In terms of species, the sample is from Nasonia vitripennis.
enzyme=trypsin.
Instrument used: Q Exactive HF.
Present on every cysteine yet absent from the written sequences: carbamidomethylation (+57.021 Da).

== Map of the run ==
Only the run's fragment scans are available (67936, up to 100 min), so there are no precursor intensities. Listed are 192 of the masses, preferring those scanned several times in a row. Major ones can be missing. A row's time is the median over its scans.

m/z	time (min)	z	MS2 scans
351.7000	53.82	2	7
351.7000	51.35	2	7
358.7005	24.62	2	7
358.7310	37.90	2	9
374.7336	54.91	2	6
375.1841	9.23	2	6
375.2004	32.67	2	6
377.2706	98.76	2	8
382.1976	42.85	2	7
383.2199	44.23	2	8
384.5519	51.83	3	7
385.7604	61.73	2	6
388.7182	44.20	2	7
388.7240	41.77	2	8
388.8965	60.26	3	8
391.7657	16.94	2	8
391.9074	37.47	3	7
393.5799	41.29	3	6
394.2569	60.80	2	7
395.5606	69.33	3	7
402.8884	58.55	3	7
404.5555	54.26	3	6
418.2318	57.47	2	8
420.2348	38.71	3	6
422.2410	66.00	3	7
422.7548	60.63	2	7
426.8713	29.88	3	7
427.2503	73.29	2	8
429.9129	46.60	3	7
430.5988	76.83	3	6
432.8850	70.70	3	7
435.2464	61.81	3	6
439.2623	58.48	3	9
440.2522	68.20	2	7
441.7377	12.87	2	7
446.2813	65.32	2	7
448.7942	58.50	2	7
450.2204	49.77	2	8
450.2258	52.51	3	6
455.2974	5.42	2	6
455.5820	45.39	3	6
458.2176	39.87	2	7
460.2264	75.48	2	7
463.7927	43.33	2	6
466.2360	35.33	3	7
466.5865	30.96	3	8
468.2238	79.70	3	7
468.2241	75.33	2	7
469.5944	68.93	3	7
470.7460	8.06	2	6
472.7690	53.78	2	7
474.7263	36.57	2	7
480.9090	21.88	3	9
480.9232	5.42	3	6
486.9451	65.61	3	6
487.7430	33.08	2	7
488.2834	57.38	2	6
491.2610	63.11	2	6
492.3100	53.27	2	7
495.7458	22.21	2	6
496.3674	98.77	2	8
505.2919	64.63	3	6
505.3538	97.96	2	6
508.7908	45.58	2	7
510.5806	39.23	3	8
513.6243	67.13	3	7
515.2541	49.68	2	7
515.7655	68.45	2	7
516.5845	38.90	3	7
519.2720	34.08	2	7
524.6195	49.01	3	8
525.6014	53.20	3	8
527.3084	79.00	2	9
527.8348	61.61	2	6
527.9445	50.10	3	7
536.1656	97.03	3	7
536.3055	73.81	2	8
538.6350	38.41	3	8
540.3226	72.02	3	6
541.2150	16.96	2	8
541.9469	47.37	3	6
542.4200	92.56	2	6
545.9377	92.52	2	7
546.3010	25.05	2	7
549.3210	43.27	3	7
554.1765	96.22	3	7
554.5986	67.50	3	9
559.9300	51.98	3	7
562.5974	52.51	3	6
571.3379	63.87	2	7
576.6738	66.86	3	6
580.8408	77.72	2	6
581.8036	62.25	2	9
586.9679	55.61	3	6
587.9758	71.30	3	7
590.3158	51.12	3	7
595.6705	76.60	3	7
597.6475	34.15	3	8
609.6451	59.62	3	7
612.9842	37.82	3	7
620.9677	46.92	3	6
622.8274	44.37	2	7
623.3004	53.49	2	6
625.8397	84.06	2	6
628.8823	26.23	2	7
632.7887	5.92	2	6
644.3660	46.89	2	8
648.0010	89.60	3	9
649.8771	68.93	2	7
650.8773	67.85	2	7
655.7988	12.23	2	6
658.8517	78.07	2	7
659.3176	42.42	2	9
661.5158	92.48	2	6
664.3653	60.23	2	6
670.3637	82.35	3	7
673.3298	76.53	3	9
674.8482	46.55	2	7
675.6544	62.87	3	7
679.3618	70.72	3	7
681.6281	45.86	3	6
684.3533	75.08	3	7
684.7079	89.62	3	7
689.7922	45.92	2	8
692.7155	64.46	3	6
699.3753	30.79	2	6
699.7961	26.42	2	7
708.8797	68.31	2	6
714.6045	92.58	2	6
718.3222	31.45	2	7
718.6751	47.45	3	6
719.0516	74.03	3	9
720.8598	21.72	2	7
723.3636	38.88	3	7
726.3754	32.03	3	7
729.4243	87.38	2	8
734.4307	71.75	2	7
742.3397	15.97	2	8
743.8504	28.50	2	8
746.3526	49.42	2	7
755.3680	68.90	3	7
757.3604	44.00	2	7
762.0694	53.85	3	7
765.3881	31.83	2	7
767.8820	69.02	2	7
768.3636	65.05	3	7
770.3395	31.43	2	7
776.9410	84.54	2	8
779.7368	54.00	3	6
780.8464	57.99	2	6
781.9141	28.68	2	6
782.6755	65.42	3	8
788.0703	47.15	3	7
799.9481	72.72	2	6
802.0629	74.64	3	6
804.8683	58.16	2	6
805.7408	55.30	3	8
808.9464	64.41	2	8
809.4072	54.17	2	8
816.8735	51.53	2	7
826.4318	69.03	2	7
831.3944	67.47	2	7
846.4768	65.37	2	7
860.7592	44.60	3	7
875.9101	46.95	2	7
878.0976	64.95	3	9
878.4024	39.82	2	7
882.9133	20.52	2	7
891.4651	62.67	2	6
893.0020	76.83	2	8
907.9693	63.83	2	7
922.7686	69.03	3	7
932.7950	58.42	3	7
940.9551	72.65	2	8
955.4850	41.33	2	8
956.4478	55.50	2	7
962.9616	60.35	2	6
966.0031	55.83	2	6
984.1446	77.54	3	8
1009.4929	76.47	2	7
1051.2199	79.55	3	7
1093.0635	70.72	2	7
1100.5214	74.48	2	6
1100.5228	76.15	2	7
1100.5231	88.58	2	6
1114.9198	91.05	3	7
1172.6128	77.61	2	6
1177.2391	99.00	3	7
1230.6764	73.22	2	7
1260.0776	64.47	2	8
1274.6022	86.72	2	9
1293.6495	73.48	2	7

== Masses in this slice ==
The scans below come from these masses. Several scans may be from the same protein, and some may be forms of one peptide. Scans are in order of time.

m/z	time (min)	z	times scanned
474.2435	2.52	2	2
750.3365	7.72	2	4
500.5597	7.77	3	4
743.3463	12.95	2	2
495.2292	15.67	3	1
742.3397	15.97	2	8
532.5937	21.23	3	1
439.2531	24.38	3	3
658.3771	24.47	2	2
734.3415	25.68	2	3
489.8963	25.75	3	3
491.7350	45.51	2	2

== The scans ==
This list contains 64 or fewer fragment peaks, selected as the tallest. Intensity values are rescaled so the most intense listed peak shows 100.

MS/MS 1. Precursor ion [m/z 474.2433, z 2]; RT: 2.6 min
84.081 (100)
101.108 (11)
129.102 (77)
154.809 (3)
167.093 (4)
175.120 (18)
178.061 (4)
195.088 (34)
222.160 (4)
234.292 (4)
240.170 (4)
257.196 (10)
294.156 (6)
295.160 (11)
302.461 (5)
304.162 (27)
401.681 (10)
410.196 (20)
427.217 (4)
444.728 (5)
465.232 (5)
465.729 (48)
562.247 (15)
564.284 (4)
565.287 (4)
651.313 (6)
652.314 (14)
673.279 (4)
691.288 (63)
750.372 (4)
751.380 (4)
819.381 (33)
Leading candidate: KKEEEER, probability 0.99
Protein: Troponin T (A0A7M7QA75)
Fragment annotation: 84.08 -> K-NH3 immonium, 101.11 -> a1, 175.12 -> y1, 240.17 -> b2-NH3, 257.20 -> b2, 304.16 -> y2, 401.68 -> y6-NH3++, 410.20 -> y6++, 465.23 -> p-H2O++, 465.73 -> p-NH3++, 562.25 -> y4, 673.28 -> y5-H2O, 691.29 -> y5, 819.38 -> y6

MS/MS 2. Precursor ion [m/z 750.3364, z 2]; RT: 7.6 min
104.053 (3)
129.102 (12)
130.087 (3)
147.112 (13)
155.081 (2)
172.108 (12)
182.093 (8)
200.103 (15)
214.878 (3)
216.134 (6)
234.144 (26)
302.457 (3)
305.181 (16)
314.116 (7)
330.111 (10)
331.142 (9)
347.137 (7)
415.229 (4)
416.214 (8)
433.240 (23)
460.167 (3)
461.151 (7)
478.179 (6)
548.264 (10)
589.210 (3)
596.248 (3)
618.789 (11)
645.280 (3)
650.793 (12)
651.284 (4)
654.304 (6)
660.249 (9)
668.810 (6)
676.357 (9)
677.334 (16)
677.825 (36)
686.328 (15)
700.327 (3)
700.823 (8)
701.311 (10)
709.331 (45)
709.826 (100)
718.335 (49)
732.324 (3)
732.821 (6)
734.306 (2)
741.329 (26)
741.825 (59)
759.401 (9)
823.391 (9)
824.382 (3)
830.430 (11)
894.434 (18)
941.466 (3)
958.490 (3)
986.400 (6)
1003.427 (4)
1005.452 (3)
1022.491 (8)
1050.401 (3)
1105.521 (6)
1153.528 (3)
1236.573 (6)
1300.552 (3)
Leading candidate: QAM(ox)MQAM(ox)KDQASK, probability 0.85; QAMM(ox)QAM(ox)KDQASK, probability 0.15
Protein: Troponin T (A0A7M7QA75)
Fragment annotation, taking the likeliest candidate: 104.05 -> M immonium, 129.10 -> y1-H2O, 130.09 -> y1-NH3, 147.11 -> y1, 172.11 -> a2, 182.09 -> b2-H2O, 200.10 -> b2, 216.13 -> y2-H2O, 234.14 -> y2, 305.18 -> y3, 330.11 -> b3-NH3, 331.14 -> int. MQA, 347.14 -> b3, 415.23 -> y4-H2O, 416.21 -> y4-NH3, 433.24 -> y4, 460.17 -> b4-H2O, 461.15 -> b4-NH3, 478.18 -> b4, 548.26 -> y5, 589.21 -> b5-NH3, 618.79 -> y11-CH4SO++, 650.79 -> y11++, 660.25 -> b6-NH3, 676.36 -> y6, 718.34 -> p-CH4SO++, 741.33 -> p-H2O++, 741.83 -> p-NH3++, 759.40 -> y7-CH4SO, 823.39 -> y7, 830.43 -> y8-CH4SO, 894.43 -> y8, 958.49 -> y9-CH4SO, 1003.43 -> b9-CH4SO, 1022.49 -> y9, 1050.40 -> b9-NH3, 1153.53 -> y10, 1236.57 -> y11-CH4SO, 1300.55 -> y11

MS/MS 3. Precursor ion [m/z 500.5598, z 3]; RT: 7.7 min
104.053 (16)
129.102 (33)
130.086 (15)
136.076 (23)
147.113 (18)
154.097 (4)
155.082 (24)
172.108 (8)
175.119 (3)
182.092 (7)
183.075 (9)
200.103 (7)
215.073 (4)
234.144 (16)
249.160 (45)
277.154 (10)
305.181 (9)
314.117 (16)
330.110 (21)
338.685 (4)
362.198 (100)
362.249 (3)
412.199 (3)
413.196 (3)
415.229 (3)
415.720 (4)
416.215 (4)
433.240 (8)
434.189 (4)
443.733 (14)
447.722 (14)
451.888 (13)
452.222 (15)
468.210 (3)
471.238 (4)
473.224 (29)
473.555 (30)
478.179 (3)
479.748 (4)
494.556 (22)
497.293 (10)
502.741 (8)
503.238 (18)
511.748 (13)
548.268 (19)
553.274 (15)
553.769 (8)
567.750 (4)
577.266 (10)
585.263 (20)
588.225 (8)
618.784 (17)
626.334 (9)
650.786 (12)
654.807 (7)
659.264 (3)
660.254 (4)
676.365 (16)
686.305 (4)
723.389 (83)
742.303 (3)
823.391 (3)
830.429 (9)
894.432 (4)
Same neutral mass as scan 2, in a different charge state and at about the same time. Shared peaks include that scan's y2, y3, y4, y5, y6, y7, y8 and y11++.
Leading candidate: QAM(ox)MQAM(ox)KDQASK, probability 0.60; QAMM(ox)QAM(ox)KDQASK, probability 0.40
Protein: Troponin T (A0A7M7QA75)
Fragment annotation, taking the likeliest candidate: 104.05 -> M immonium, 129.10 -> y1-H2O, 130.09 -> y1-NH3, 147.11 -> y1, 172.11 -> a2, 182.09 -> b2-H2O, 183.08 -> b2-NH3, 200.10 -> b2, 234.14 -> y2, 305.18 -> y3, 330.11 -> b3-NH3, 338.69 -> y6++, 412.20 -> y7++, 415.23 -> y4-H2O, 415.72 -> y8-CH4SO++, 416.22 -> y4-NH3, 433.24 -> y4, 447.72 -> y8++, 478.18 -> b4, 479.75 -> y9-CH4SO++, 494.56 -> p-H2O+++, 502.74 -> y9-H2O++, 503.24 -> y9-NH3++, 511.75 -> y9++, 548.27 -> y5, 577.27 -> y10++, 588.23 -> b5-H2O, 618.78 -> y11-CH4SO++, 650.79 -> y11++, 659.26 -> b6-H2O, 660.25 -> b6-NH3, 676.37 -> y6, 686.31 -> y12++, 823.39 -> y7, 830.43 -> y8-CH4SO, 894.43 -> y8

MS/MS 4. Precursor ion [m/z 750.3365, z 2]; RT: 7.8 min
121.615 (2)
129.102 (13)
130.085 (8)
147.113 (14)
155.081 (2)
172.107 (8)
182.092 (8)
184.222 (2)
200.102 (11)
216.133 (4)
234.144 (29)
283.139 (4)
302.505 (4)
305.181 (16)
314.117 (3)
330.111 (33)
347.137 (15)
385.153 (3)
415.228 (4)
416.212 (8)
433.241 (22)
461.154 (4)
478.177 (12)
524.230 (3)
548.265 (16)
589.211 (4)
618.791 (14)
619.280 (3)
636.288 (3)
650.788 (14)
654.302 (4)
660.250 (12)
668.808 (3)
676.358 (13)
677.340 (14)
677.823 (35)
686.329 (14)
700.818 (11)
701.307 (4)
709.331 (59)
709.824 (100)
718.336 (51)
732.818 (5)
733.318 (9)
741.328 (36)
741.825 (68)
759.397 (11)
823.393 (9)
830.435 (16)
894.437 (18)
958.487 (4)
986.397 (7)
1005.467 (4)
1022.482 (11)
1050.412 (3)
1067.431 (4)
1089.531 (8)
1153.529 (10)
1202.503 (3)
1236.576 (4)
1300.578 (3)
Same precursor as scan 2 and at about the same time. Shared peaks include that scan's y5, y6, y7, y8, y9, y10, y11 and y11++.
Leading candidate: QAM(ox)MQAM(ox)KDQASK, probability 0.99
Protein: Troponin T (A0A7M7QA75)
Fragment annotation: 129.10 -> y1-H2O, 130.09 -> y1-NH3, 147.11 -> y1, 172.11 -> a2, 182.09 -> b2-H2O, 200.10 -> b2, 216.13 -> y2-H2O, 234.14 -> y2, 283.14 -> b3-CH4SO, 305.18 -> y3, 330.11 -> b3-NH3, 347.14 -> b3, 415.23 -> y4-H2O, 416.21 -> y4-NH3, 433.24 -> y4, 461.15 -> b4-NH3, 478.18 -> b4, 548.27 -> y5, 589.21 -> b5-NH3, 618.79 -> y11-CH4SO++, 650.79 -> y11++, 660.25 -> b6-NH3, 676.36 -> y6, 718.34 -> p-CH4SO++, 741.33 -> p-H2O++, 741.83 -> p-NH3++, 759.40 -> y7-CH4SO, 823.39 -> y7, 830.44 -> y8-CH4SO, 894.44 -> y8, 958.49 -> y9-CH4SO, 1005.47 -> y9-NH3, 1022.48 -> y9, 1050.41 -> b9-NH3, 1067.43 -> b9, 1089.53 -> y10-CH4SO, 1153.53 -> y10, 1300.58 -> y11

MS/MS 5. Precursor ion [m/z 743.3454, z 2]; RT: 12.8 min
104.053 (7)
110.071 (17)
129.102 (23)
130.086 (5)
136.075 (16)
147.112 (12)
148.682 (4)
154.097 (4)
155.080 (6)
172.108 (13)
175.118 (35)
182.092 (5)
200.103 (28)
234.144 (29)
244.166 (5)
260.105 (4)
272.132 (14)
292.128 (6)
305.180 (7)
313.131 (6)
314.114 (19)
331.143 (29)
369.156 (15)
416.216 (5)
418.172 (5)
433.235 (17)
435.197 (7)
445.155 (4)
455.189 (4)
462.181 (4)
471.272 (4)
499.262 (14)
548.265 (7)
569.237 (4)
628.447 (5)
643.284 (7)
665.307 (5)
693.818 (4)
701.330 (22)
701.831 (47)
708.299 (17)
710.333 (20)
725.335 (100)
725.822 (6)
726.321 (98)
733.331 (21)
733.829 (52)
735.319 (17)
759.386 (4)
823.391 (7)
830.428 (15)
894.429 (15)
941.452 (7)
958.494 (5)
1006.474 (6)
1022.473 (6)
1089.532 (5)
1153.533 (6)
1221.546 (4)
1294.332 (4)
Leading candidate: QAMMQAM(ox)KDQASK with an M+2 precursor, probability 0.99
Protein: Troponin T (A0A7M7QA75)
Fragment annotation: 104.05 -> M immonium, 129.10 -> y1-H2O, 130.09 -> y1-NH3, 147.11 -> y1, 172.11 -> a2, 182.09 -> b2-H2O, 200.10 -> b2, 234.14 -> y2, 305.18 -> y3, 313.13 -> b3-H2O, 314.11 -> b3-NH3, 331.14 -> b3, 416.22 -> y4-NH3, 433.24 -> y4, 445.16 -> b4-NH3, 462.18 -> b4, 548.27 -> y5, 710.33 -> p-CH4SO++, 733.33 -> p-H2O++, 733.83 -> p-NH3++, 823.39 -> y7, 830.43 -> y8-CH4SO, 894.43 -> y8, 958.49 -> y9-CH4SO, 1089.53 -> y10-CH4SO, 1153.53 -> y10

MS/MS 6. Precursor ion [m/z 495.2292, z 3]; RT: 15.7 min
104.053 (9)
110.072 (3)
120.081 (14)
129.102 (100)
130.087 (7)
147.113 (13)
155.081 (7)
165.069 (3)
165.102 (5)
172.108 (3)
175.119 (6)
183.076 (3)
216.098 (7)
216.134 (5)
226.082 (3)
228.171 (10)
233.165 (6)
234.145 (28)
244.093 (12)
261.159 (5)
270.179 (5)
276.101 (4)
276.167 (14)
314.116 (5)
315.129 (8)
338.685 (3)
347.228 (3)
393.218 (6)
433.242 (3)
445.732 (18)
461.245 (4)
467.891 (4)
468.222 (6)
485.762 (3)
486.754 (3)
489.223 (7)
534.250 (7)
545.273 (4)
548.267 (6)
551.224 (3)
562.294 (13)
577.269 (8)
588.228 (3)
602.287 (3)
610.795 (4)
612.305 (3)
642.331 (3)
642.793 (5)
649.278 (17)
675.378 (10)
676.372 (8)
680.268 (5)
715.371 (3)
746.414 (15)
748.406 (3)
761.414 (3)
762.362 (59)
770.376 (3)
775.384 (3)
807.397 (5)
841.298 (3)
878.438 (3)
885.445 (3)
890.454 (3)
Relative to scan 2, this peptide measures about 15.99 Da lighter. The peaks in common include scan 2's y1, y2, y4, y5 and y6. Shifted by that mass, divided by the ion's charge: scan 2's y7 to 807.40, y8 to 878.44, y11++ to 642.79.
Leading candidate: QAMM(ox)QAMKDQASK, probability 0.98
Protein: Troponin T (A0A7M7QA75)
Fragment annotation: 104.05 -> M immonium, 129.10 -> y1-H2O, 130.09 -> y1-NH3, 147.11 -> y1, 172.11 -> a2, 183.08 -> b2-NH3, 216.13 -> y2-H2O, 234.15 -> y2, 314.12 -> b3-NH3, 315.13 -> int. DQA, 338.69 -> y6++, 433.24 -> y4, 489.22 -> p-H2O+++, 545.27 -> y10-CH4SO++, 548.27 -> y5, 577.27 -> y10++, 588.23 -> b5-H2O, 610.80 -> y11-CH4SO++, 642.79 -> y11++, 676.37 -> y6, 807.40 -> y7, 878.44 -> y8
Likely interfering peptide: VKLDEETR, 2+, precursor 495.27. Ions: 175.12 -> y1, 228.17 -> b2, 276.17 -> y2, 534.25 -> y4, 649.28 -> y5, 762.36 -> y6, 890.45 -> y7

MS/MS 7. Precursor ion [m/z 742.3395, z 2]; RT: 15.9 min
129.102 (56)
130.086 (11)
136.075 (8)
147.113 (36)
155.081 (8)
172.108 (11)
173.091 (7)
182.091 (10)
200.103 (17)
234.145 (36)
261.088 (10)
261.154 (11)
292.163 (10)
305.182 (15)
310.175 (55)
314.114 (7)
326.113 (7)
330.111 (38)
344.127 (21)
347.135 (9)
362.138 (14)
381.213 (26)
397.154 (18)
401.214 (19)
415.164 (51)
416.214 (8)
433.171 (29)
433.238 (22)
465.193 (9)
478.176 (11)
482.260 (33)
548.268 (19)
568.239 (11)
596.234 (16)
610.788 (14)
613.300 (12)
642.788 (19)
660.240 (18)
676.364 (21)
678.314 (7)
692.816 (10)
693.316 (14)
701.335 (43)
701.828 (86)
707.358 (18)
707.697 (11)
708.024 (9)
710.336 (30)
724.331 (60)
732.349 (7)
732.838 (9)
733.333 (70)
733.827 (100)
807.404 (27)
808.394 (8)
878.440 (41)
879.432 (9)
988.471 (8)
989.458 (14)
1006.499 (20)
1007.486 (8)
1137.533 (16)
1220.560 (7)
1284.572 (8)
Same neutral mass as scan 6, at another charge and at about the same time. A modification may sit on another residue here, which would move the fragments between the two sites. The peaks in common include that scan's y1, y2, y4, y5, y6, y7, y8 and y11++.
Leading candidate: QAM(ox)MQAMKDQASK, probability 0.98
Protein: Troponin T (A0A7M7QA75)
Fragment annotation: 129.10 -> y1-H2O, 130.09 -> y1-NH3, 147.11 -> y1, 172.11 -> a2, 182.09 -> b2-H2O, 200.10 -> b2, 234.15 -> y2, 305.18 -> y3, 330.11 -> b3-NH3, 347.14 -> b3, 416.21 -> y4-NH3, 433.24 -> y4, 478.18 -> b4, 548.27 -> y5, 610.79 -> y11-CH4SO++, 642.79 -> y11++, 660.24 -> b6-NH3, 676.36 -> y6, 678.31 -> y12++, 710.34 -> p-CH4SO++, 733.33 -> p-H2O++, 733.83 -> p-NH3++, 807.40 -> y7, 878.44 -> y8, 1006.50 -> y9, 1137.53 -> y10, 1284.57 -> y11

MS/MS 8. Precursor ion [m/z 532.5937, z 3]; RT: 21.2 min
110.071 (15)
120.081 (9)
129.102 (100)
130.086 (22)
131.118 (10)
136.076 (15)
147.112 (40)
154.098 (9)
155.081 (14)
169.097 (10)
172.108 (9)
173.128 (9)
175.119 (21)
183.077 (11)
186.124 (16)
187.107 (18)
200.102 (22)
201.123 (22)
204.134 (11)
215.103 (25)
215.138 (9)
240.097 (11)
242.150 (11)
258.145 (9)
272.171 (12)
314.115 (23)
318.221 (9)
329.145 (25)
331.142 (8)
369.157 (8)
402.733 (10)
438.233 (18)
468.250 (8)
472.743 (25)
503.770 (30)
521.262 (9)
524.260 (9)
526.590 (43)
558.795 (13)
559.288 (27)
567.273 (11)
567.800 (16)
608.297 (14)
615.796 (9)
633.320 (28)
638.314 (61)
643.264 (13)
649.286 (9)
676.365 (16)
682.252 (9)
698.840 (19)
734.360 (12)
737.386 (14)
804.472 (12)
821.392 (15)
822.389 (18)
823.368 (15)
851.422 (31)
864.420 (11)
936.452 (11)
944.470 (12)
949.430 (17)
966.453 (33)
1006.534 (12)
Relative to scan 4, this peptide measures about 96.10 Da heavier. Shared peaks include that scan's b2 and y1. Shifted by that mass, divided by the ion's charge: that scan's y11++ to 698.84 (y12++ here).
Leading candidate: QAMMQAMKDQASKK, probability 0.99
Protein: Troponin T (A0A7M7QA75)
Fragment annotation: 129.10 -> y1-H2O, 130.09 -> y1-NH3, 147.11 -> y1, 172.11 -> a2, 183.08 -> b2-NH3, 200.10 -> b2, 314.12 -> b3-NH3, 331.14 -> b3, 402.73 -> y7++, 468.25 -> y8++, 503.77 -> y9++, 526.59 -> p-H2O+++, 558.80 -> y10-H2O++, 559.29 -> y10-NH3++, 567.80 -> y10++, 633.32 -> y11++, 643.26 -> b6-H2O, 676.37 -> y6, 698.84 -> y12++, 734.36 -> y13++, 1006.53 -> y9
Likely interfering peptide: VDNVAEYQK, 2+, precursor 533.26. Ions: 215.10 -> b2, 329.15 -> b3, 438.23 -> y3, 567.27 -> y4, 638.31 -> y5, 737.39 -> y6, 851.42 -> y7, 966.45 -> y8

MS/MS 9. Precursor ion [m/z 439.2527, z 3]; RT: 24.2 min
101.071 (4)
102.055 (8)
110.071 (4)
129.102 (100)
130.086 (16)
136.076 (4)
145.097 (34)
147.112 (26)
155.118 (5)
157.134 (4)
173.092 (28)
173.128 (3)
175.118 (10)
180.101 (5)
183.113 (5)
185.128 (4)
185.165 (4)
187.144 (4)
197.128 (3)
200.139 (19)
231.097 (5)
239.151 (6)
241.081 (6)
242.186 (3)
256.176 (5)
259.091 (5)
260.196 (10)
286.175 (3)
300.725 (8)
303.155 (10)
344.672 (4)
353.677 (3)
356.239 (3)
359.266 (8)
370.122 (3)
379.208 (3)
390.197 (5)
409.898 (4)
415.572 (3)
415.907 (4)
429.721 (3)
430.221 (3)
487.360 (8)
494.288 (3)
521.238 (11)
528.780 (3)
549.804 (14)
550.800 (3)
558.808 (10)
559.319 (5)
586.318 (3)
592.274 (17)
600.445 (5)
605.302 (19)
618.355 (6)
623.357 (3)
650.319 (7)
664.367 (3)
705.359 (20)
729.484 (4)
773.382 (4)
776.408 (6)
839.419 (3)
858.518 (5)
Leading candidate: AKEEEELKVLK, probability 0.99
Protein: Troponin T (A0A7M7QA75)
Fragment annotation: 102.06 -> E immonium, 129.10 -> y1-H2O, 130.09 -> y1-NH3, 147.11 -> y1, 183.11 -> b2-NH3, 200.14 -> b2, 242.19 -> y2-H2O, 260.20 -> y2, 300.73 -> y5++, 356.24 -> y6-H2O++, 359.27 -> y3, 415.57 -> y10+++, 415.91 -> y10+++ isotope, 487.36 -> y4, 494.29 -> y8++, 528.78 -> b9++, 549.80 -> y9-H2O++, 558.81 -> y9++, 600.45 -> y5, 729.48 -> y6, 858.52 -> y7
Likely interfering peptide: TALAMGADK, 2+, precursor 439.23. Ions: 173.09 -> b2, 286.18 -> b3, 390.20 -> y4, 521.24 -> y5, 592.27 -> y6, 705.36 -> y7

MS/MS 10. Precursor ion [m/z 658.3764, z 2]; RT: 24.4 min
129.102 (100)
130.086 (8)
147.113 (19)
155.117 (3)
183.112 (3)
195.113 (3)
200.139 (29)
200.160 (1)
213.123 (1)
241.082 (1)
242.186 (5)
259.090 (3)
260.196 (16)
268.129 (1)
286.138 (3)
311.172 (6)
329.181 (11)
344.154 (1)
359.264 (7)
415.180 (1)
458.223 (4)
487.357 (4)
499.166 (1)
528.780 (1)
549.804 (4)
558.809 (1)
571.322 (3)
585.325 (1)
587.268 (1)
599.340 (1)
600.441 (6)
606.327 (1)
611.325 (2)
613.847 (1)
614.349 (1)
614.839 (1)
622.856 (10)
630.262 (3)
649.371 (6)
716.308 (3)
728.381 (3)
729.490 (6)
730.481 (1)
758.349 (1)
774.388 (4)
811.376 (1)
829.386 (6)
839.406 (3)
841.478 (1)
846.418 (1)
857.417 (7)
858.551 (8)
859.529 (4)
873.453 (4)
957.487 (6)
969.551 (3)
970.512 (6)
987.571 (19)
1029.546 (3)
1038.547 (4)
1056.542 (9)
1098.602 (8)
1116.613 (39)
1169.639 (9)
The same neutral mass as scan 9, in a different charge state and at about the same time. Shared peaks include that scan's b9++, y1, y2, y3, y4, y5, y6 and y9++.
Leading candidate: AKEEEELKVLK, probability 0.99
Protein: Troponin T (A0A7M7QA75)
Fragment annotation: 129.10 -> y1-H2O, 130.09 -> y1-NH3, 147.11 -> y1, 183.11 -> b2-NH3, 200.14 -> b2, 241.08 -> int. EE-H2O, 242.19 -> y2-H2O, 259.09 -> int. EE, 260.20 -> y2, 311.17 -> b3-H2O, 329.18 -> b3, 359.26 -> y3, 458.22 -> b4, 487.36 -> y4, 528.78 -> b9++, 549.80 -> y9-H2O++, 558.81 -> y9++, 585.33 -> b10++, 587.27 -> b5, 600.44 -> y5, 613.85 -> y10-H2O++, 614.35 -> y10-NH3++, 622.86 -> y10++, 649.37 -> p-H2O++, 716.31 -> b6, 729.49 -> y6, 811.38 -> b7-H2O, 829.39 -> b7, 957.49 -> b8, 969.55 -> y8-H2O, 987.57 -> y8, 1038.55 -> b9-H2O, 1056.54 -> b9, 1098.60 -> y9-H2O, 1116.61 -> y9, 1169.64 -> b10

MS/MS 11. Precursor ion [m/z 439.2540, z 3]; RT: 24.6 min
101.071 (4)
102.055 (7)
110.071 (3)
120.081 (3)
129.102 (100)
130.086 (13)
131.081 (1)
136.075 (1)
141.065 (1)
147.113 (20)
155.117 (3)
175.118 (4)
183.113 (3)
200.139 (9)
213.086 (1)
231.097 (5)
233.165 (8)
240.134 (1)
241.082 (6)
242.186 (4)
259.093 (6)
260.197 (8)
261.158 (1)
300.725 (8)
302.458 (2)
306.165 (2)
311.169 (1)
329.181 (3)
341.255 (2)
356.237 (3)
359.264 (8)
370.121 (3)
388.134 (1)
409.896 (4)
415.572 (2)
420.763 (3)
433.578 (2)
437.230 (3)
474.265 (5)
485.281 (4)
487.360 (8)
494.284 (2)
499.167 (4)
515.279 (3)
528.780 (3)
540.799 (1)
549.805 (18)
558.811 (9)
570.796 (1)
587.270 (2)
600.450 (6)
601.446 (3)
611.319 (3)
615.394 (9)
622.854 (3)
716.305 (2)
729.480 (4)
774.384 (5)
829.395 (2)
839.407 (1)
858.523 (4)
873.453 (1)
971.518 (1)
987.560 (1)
Same neutral mass as scan 10, in a different charge state and at about the same time. The peaks in common include that scan's y2, y3, y4, y5, y6, y8, y9++ and y10++.
Leading candidate: AKEEEELKVLK, probability 0.99
Protein: Troponin T (A0A7M7QA75)
Fragment annotation: 102.06 -> E immonium, 129.10 -> y1-H2O, 130.09 -> y1-NH3, 147.11 -> y1, 183.11 -> b2-NH3, 200.14 -> b2, 231.10 -> int. EE-CO, 241.08 -> int. EE-H2O, 242.19 -> y2-H2O, 259.09 -> int. EE, 260.20 -> y2, 300.73 -> y5++, 311.17 -> b3-H2O, 329.18 -> b3, 341.26 -> y3-H2O, 356.24 -> y6-H2O++, 359.26 -> y3, 370.12 -> int. EEE-H2O, 388.13 -> int. EEE, 415.57 -> y10+++, 420.76 -> y7-H2O++, 433.58 -> p-NH3+++, 485.28 -> y8-H2O++, 487.36 -> y4, 494.28 -> y8++, 528.78 -> b9++, 549.81 -> y9-H2O++, 558.81 -> y9++, 587.27 -> b5, 600.45 -> y5, 622.85 -> y10++, 716.31 -> b6, 729.48 -> y6, 829.40 -> b7, 858.52 -> y7, 987.56 -> y8

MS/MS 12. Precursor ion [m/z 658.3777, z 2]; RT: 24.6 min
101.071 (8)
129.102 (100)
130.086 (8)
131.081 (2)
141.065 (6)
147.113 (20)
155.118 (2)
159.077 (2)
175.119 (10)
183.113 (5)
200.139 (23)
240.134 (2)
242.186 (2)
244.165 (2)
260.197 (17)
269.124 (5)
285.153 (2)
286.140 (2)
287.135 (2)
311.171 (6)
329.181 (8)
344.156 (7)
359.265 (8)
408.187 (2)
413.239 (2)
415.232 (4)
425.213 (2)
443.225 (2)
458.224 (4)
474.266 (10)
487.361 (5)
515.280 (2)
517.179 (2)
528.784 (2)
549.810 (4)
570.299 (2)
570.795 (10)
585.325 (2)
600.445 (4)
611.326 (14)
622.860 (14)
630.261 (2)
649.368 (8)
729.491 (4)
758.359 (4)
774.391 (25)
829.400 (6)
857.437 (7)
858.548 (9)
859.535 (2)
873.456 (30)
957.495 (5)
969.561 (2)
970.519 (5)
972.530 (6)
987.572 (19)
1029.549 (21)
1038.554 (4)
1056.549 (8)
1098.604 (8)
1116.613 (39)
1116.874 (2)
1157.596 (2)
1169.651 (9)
The same neutral mass as scan 11, in a different charge state and at about the same time. Shared peaks include that scan's y1, y2, y3, y4, y5, y6, y8 and y10++.
Leading candidate: AKEEEELKVLK, probability 0.99
Protein: Troponin T (A0A7M7QA75)
Fragment annotation: 129.10 -> y1-H2O, 130.09 -> y1-NH3, 147.11 -> y1, 183.11 -> b2-NH3, 200.14 -> b2, 242.19 -> y2-H2O, 260.20 -> y2, 311.17 -> b3-H2O, 329.18 -> b3, 359.27 -> y3, 458.22 -> b4, 487.36 -> y4, 517.18 -> int. EEEE, 528.78 -> b9++, 549.81 -> y9-H2O++, 585.33 -> b10++, 600.45 -> y5, 622.86 -> y10++, 649.37 -> p-H2O++, 729.49 -> y6, 829.40 -> b7, 957.50 -> b8, 969.56 -> y8-H2O, 987.57 -> y8, 1038.55 -> b9-H2O, 1056.55 -> b9, 1098.60 -> y9-H2O, 1116.61 -> y9, 1169.65 -> b10

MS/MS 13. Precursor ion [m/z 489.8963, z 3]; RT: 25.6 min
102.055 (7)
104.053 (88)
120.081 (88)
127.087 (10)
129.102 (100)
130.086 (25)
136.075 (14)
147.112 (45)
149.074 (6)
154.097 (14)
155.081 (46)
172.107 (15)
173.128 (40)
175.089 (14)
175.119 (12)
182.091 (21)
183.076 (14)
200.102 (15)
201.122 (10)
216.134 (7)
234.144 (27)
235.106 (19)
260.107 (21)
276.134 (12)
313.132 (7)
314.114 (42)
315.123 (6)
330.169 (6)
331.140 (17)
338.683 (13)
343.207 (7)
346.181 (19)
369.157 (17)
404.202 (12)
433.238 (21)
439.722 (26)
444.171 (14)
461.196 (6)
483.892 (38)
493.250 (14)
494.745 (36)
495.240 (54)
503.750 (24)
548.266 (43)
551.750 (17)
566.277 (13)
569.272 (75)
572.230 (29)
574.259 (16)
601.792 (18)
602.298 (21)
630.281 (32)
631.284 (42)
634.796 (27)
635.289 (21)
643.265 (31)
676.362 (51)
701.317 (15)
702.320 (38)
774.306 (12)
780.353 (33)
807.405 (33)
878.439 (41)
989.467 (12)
Relative to scan 7, this peptide measures about 16.00 Da lighter. The peaks in common include that scan's b2, y1, y2, y4, y5, y6, y7 and y8. Moved by the same mass, divided by the ion's charge: that scan's b3 to 331.14, y11++ to 634.80.
Leading candidate: QAMMQAMKDQASK, probability 0.99
Protein: Troponin T (A0A7M7QA75)
Fragment annotation: 104.05 -> M immonium, 129.10 -> y1-H2O, 130.09 -> y1-NH3, 147.11 -> y1, 172.11 -> a2, 182.09 -> b2-H2O, 183.08 -> b2-NH3, 200.10 -> b2, 216.13 -> y2-H2O, 234.14 -> y2, 260.11 -> int. MQ, 313.13 -> b3-H2O, 314.11 -> b3-NH3, 330.17 -> y6-NH3++, 331.14 -> b3, 338.68 -> y6++, 404.20 -> y7++, 433.24 -> y4, 439.72 -> y8++, 444.17 -> b4-H2O, 483.89 -> p-H2O+++, 494.75 -> y9-H2O++, 495.24 -> y9-NH3++, 503.75 -> y9++, 548.27 -> y5, 569.27 -> y10++, 572.23 -> b5-H2O, 634.80 -> y11++, 643.27 -> b6-H2O, 676.36 -> y6, 774.31 -> b7-H2O, 807.41 -> y7, 878.44 -> y8, 989.47 -> y9-NH3

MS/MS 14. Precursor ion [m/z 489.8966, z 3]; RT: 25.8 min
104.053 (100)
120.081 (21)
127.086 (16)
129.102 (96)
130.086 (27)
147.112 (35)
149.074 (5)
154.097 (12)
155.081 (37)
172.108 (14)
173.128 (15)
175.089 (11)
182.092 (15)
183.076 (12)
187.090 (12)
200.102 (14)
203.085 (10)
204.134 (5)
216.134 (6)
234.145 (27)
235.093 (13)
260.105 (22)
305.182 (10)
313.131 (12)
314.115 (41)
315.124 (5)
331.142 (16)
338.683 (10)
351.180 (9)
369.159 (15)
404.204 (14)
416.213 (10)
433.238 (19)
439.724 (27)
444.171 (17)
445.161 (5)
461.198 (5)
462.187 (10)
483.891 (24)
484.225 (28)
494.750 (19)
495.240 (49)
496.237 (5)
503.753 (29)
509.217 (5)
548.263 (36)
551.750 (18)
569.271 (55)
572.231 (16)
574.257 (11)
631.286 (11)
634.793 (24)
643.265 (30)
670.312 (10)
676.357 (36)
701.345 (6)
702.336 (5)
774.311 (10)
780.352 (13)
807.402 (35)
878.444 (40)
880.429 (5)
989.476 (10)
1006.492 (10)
Same precursor as scan 13 and at about the same time. The peaks in common include scan 13's y6++, y7, y7++, y8, y8++, y9++, y10++ and y11++.
Leading candidate: QAMMQAMKDQASK, probability 0.99
Protein: Troponin T (A0A7M7QA75)
Fragment annotation: 104.05 -> M immonium, 129.10 -> y1-H2O, 130.09 -> y1-NH3, 147.11 -> y1, 172.11 -> a2, 175.09 -> int. AM-CO, 182.09 -> b2-H2O, 183.08 -> b2-NH3, 200.10 -> b2, 203.09 -> int. AM, 216.13 -> y2-H2O, 234.15 -> y2, 260.11 -> int. MQ, 305.18 -> y3, 313.13 -> b3-H2O, 314.12 -> b3-NH3, 331.14 -> b3, 338.68 -> y6++, 404.20 -> y7++, 416.21 -> y4-NH3, 433.24 -> y4, 439.72 -> y8++, 444.17 -> b4-H2O, 445.16 -> b4-NH3, 462.19 -> b4, 483.89 -> p-H2O+++, 484.23 -> p-NH3+++, 494.75 -> y9-H2O++, 495.24 -> y9-NH3++, 503.75 -> y9++, 509.22 -> b9-H2O++, 548.26 -> y5, 569.27 -> y10++, 572.23 -> b5-H2O, 634.79 -> y11++, 643.27 -> b6-H2O, 670.31 -> y12++, 676.36 -> y6, 774.31 -> b7-H2O, 807.40 -> y7, 878.44 -> y8, 989.48 -> y9-NH3, 1006.49 -> y9

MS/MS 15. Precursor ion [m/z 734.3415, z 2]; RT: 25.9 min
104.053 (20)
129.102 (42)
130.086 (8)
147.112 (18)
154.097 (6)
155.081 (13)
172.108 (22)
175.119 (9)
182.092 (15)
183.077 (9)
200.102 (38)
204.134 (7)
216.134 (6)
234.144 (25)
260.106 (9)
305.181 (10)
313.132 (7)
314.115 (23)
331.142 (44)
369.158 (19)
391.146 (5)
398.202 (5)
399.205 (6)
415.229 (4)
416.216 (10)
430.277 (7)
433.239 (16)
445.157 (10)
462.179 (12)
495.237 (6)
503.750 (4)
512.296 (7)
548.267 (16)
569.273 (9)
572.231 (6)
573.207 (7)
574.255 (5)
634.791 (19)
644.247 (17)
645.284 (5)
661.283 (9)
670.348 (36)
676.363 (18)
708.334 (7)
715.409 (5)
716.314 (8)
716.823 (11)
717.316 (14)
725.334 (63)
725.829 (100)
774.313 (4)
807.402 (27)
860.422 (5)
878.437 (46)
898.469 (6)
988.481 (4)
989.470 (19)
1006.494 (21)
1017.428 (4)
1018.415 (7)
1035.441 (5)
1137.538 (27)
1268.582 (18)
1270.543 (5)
Same neutral mass as scan 14, in a different charge state and at about the same time. The peaks in common include scan 14's y5, y6, y7, y8, y9, y9++, y10++ and y11++.
Leading candidate: QAMMQAMKDQASK, probability 0.99
Protein: Troponin T (A0A7M7QA75)
Fragment annotation: 104.05 -> M immonium, 129.10 -> y1-H2O, 130.09 -> y1-NH3, 147.11 -> y1, 172.11 -> a2, 182.09 -> b2-H2O, 183.08 -> b2-NH3, 200.10 -> b2, 216.13 -> y2-H2O, 234.14 -> y2, 260.11 -> int. MQ, 305.18 -> y3, 313.13 -> b3-H2O, 314.12 -> b3-NH3, 331.14 -> b3, 391.15 -> int. MMQ, 415.23 -> y4-H2O, 416.22 -> y4-NH3, 433.24 -> y4, 445.16 -> b4-NH3, 462.18 -> b4, 495.24 -> y9-NH3++, 503.75 -> y9++, 548.27 -> y5, 569.27 -> y10++, 572.23 -> b5-H2O, 634.79 -> y11++, 644.25 -> b6-NH3, 661.28 -> b6, 676.36 -> y6, 725.33 -> p-H2O++, 725.83 -> p-NH3++, 774.31 -> b7-H2O, 807.40 -> y7, 860.42 -> y8-H2O, 878.44 -> y8, 988.48 -> y9-H2O, 989.47 -> y9-NH3, 1006.49 -> y9, 1017.43 -> b9-H2O, 1018.42 -> b9-NH3, 1035.44 -> b9, 1137.54 -> y10, 1268.58 -> y11

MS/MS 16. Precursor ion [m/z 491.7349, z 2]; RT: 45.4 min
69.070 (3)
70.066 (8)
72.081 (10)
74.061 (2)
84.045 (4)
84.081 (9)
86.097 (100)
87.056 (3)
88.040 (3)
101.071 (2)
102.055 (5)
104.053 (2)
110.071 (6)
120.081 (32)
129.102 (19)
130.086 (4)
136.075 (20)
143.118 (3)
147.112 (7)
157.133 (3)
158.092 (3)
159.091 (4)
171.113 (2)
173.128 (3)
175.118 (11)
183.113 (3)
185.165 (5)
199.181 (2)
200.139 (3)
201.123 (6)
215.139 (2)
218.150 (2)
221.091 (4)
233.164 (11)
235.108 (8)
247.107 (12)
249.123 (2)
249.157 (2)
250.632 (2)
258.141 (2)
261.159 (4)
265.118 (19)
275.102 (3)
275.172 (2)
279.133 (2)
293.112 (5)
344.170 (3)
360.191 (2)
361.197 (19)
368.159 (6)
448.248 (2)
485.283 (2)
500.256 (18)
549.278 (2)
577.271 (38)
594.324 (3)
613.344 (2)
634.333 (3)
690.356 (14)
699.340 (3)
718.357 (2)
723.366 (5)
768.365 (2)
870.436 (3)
Leading candidate: EYISEWR, probability 0.85; something else, probability 0.15
Protein: Troponin T (A0A7M7QA75)
Fragment annotation: 84.05 -> E-H2O immonium, 86.10 -> L/I immonium, 102.06 -> a1, 136.08 -> Y immonium, 158.09 -> y1-NH3, 159.09 -> W immonium, 173.13 -> int. IS-CO, 175.12 -> y1, 183.11 -> int. IS-H2O, 201.12 -> int. IS, 265.12 -> a2, 275.10 -> b2-H2O, 293.11 -> b2, 344.17 -> y2-NH3, 361.20 -> y2, 577.27 -> y4, 690.36 -> y5

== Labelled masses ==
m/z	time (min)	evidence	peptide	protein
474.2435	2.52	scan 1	KKEEEER	Troponin T (A0A7M7QA75)
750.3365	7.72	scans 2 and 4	QAM(ox)MQAM(ox)KDQASK	Troponin T (A0A7M7QA75)
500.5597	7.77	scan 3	QAM(ox)MQAM(ox)KDQASK (site uncertain)	Troponin T (A0A7M7QA75)
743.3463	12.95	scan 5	QAMMQAM(ox)KDQASK with an M+2 precursor	Troponin T (A0A7M7QA75)
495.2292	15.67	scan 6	QAMM(ox)QAMKDQASK	Troponin T (A0A7M7QA75)
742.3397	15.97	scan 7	QAM(ox)MQAMKDQASK	Troponin T (A0A7M7QA75)
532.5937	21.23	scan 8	QAMMQAMKDQASKK	Troponin T (A0A7M7QA75)
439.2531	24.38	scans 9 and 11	AKEEEELKVLK	Troponin T (A0A7M7QA75)
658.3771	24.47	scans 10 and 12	AKEEEELKVLK	Troponin T (A0A7M7QA75)
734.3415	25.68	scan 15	QAMMQAMKDQASK	Troponin T (A0A7M7QA75)
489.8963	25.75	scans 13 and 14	QAMMQAMKDQASK	Troponin T (A0A7M7QA75)
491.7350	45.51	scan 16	EYISEWR	Troponin T (A0A7M7QA75)

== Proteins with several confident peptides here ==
- Scans 1, 2, 3, 4, 5, 6, 7, 8, 9, 10, 11, 12, 13, 14, 15 and 16: 5 peptides of Troponin T (A0A7M7QA75). These scans cover residues 89-95, 99-109, 130-136 and 164-177 of its 435 residues.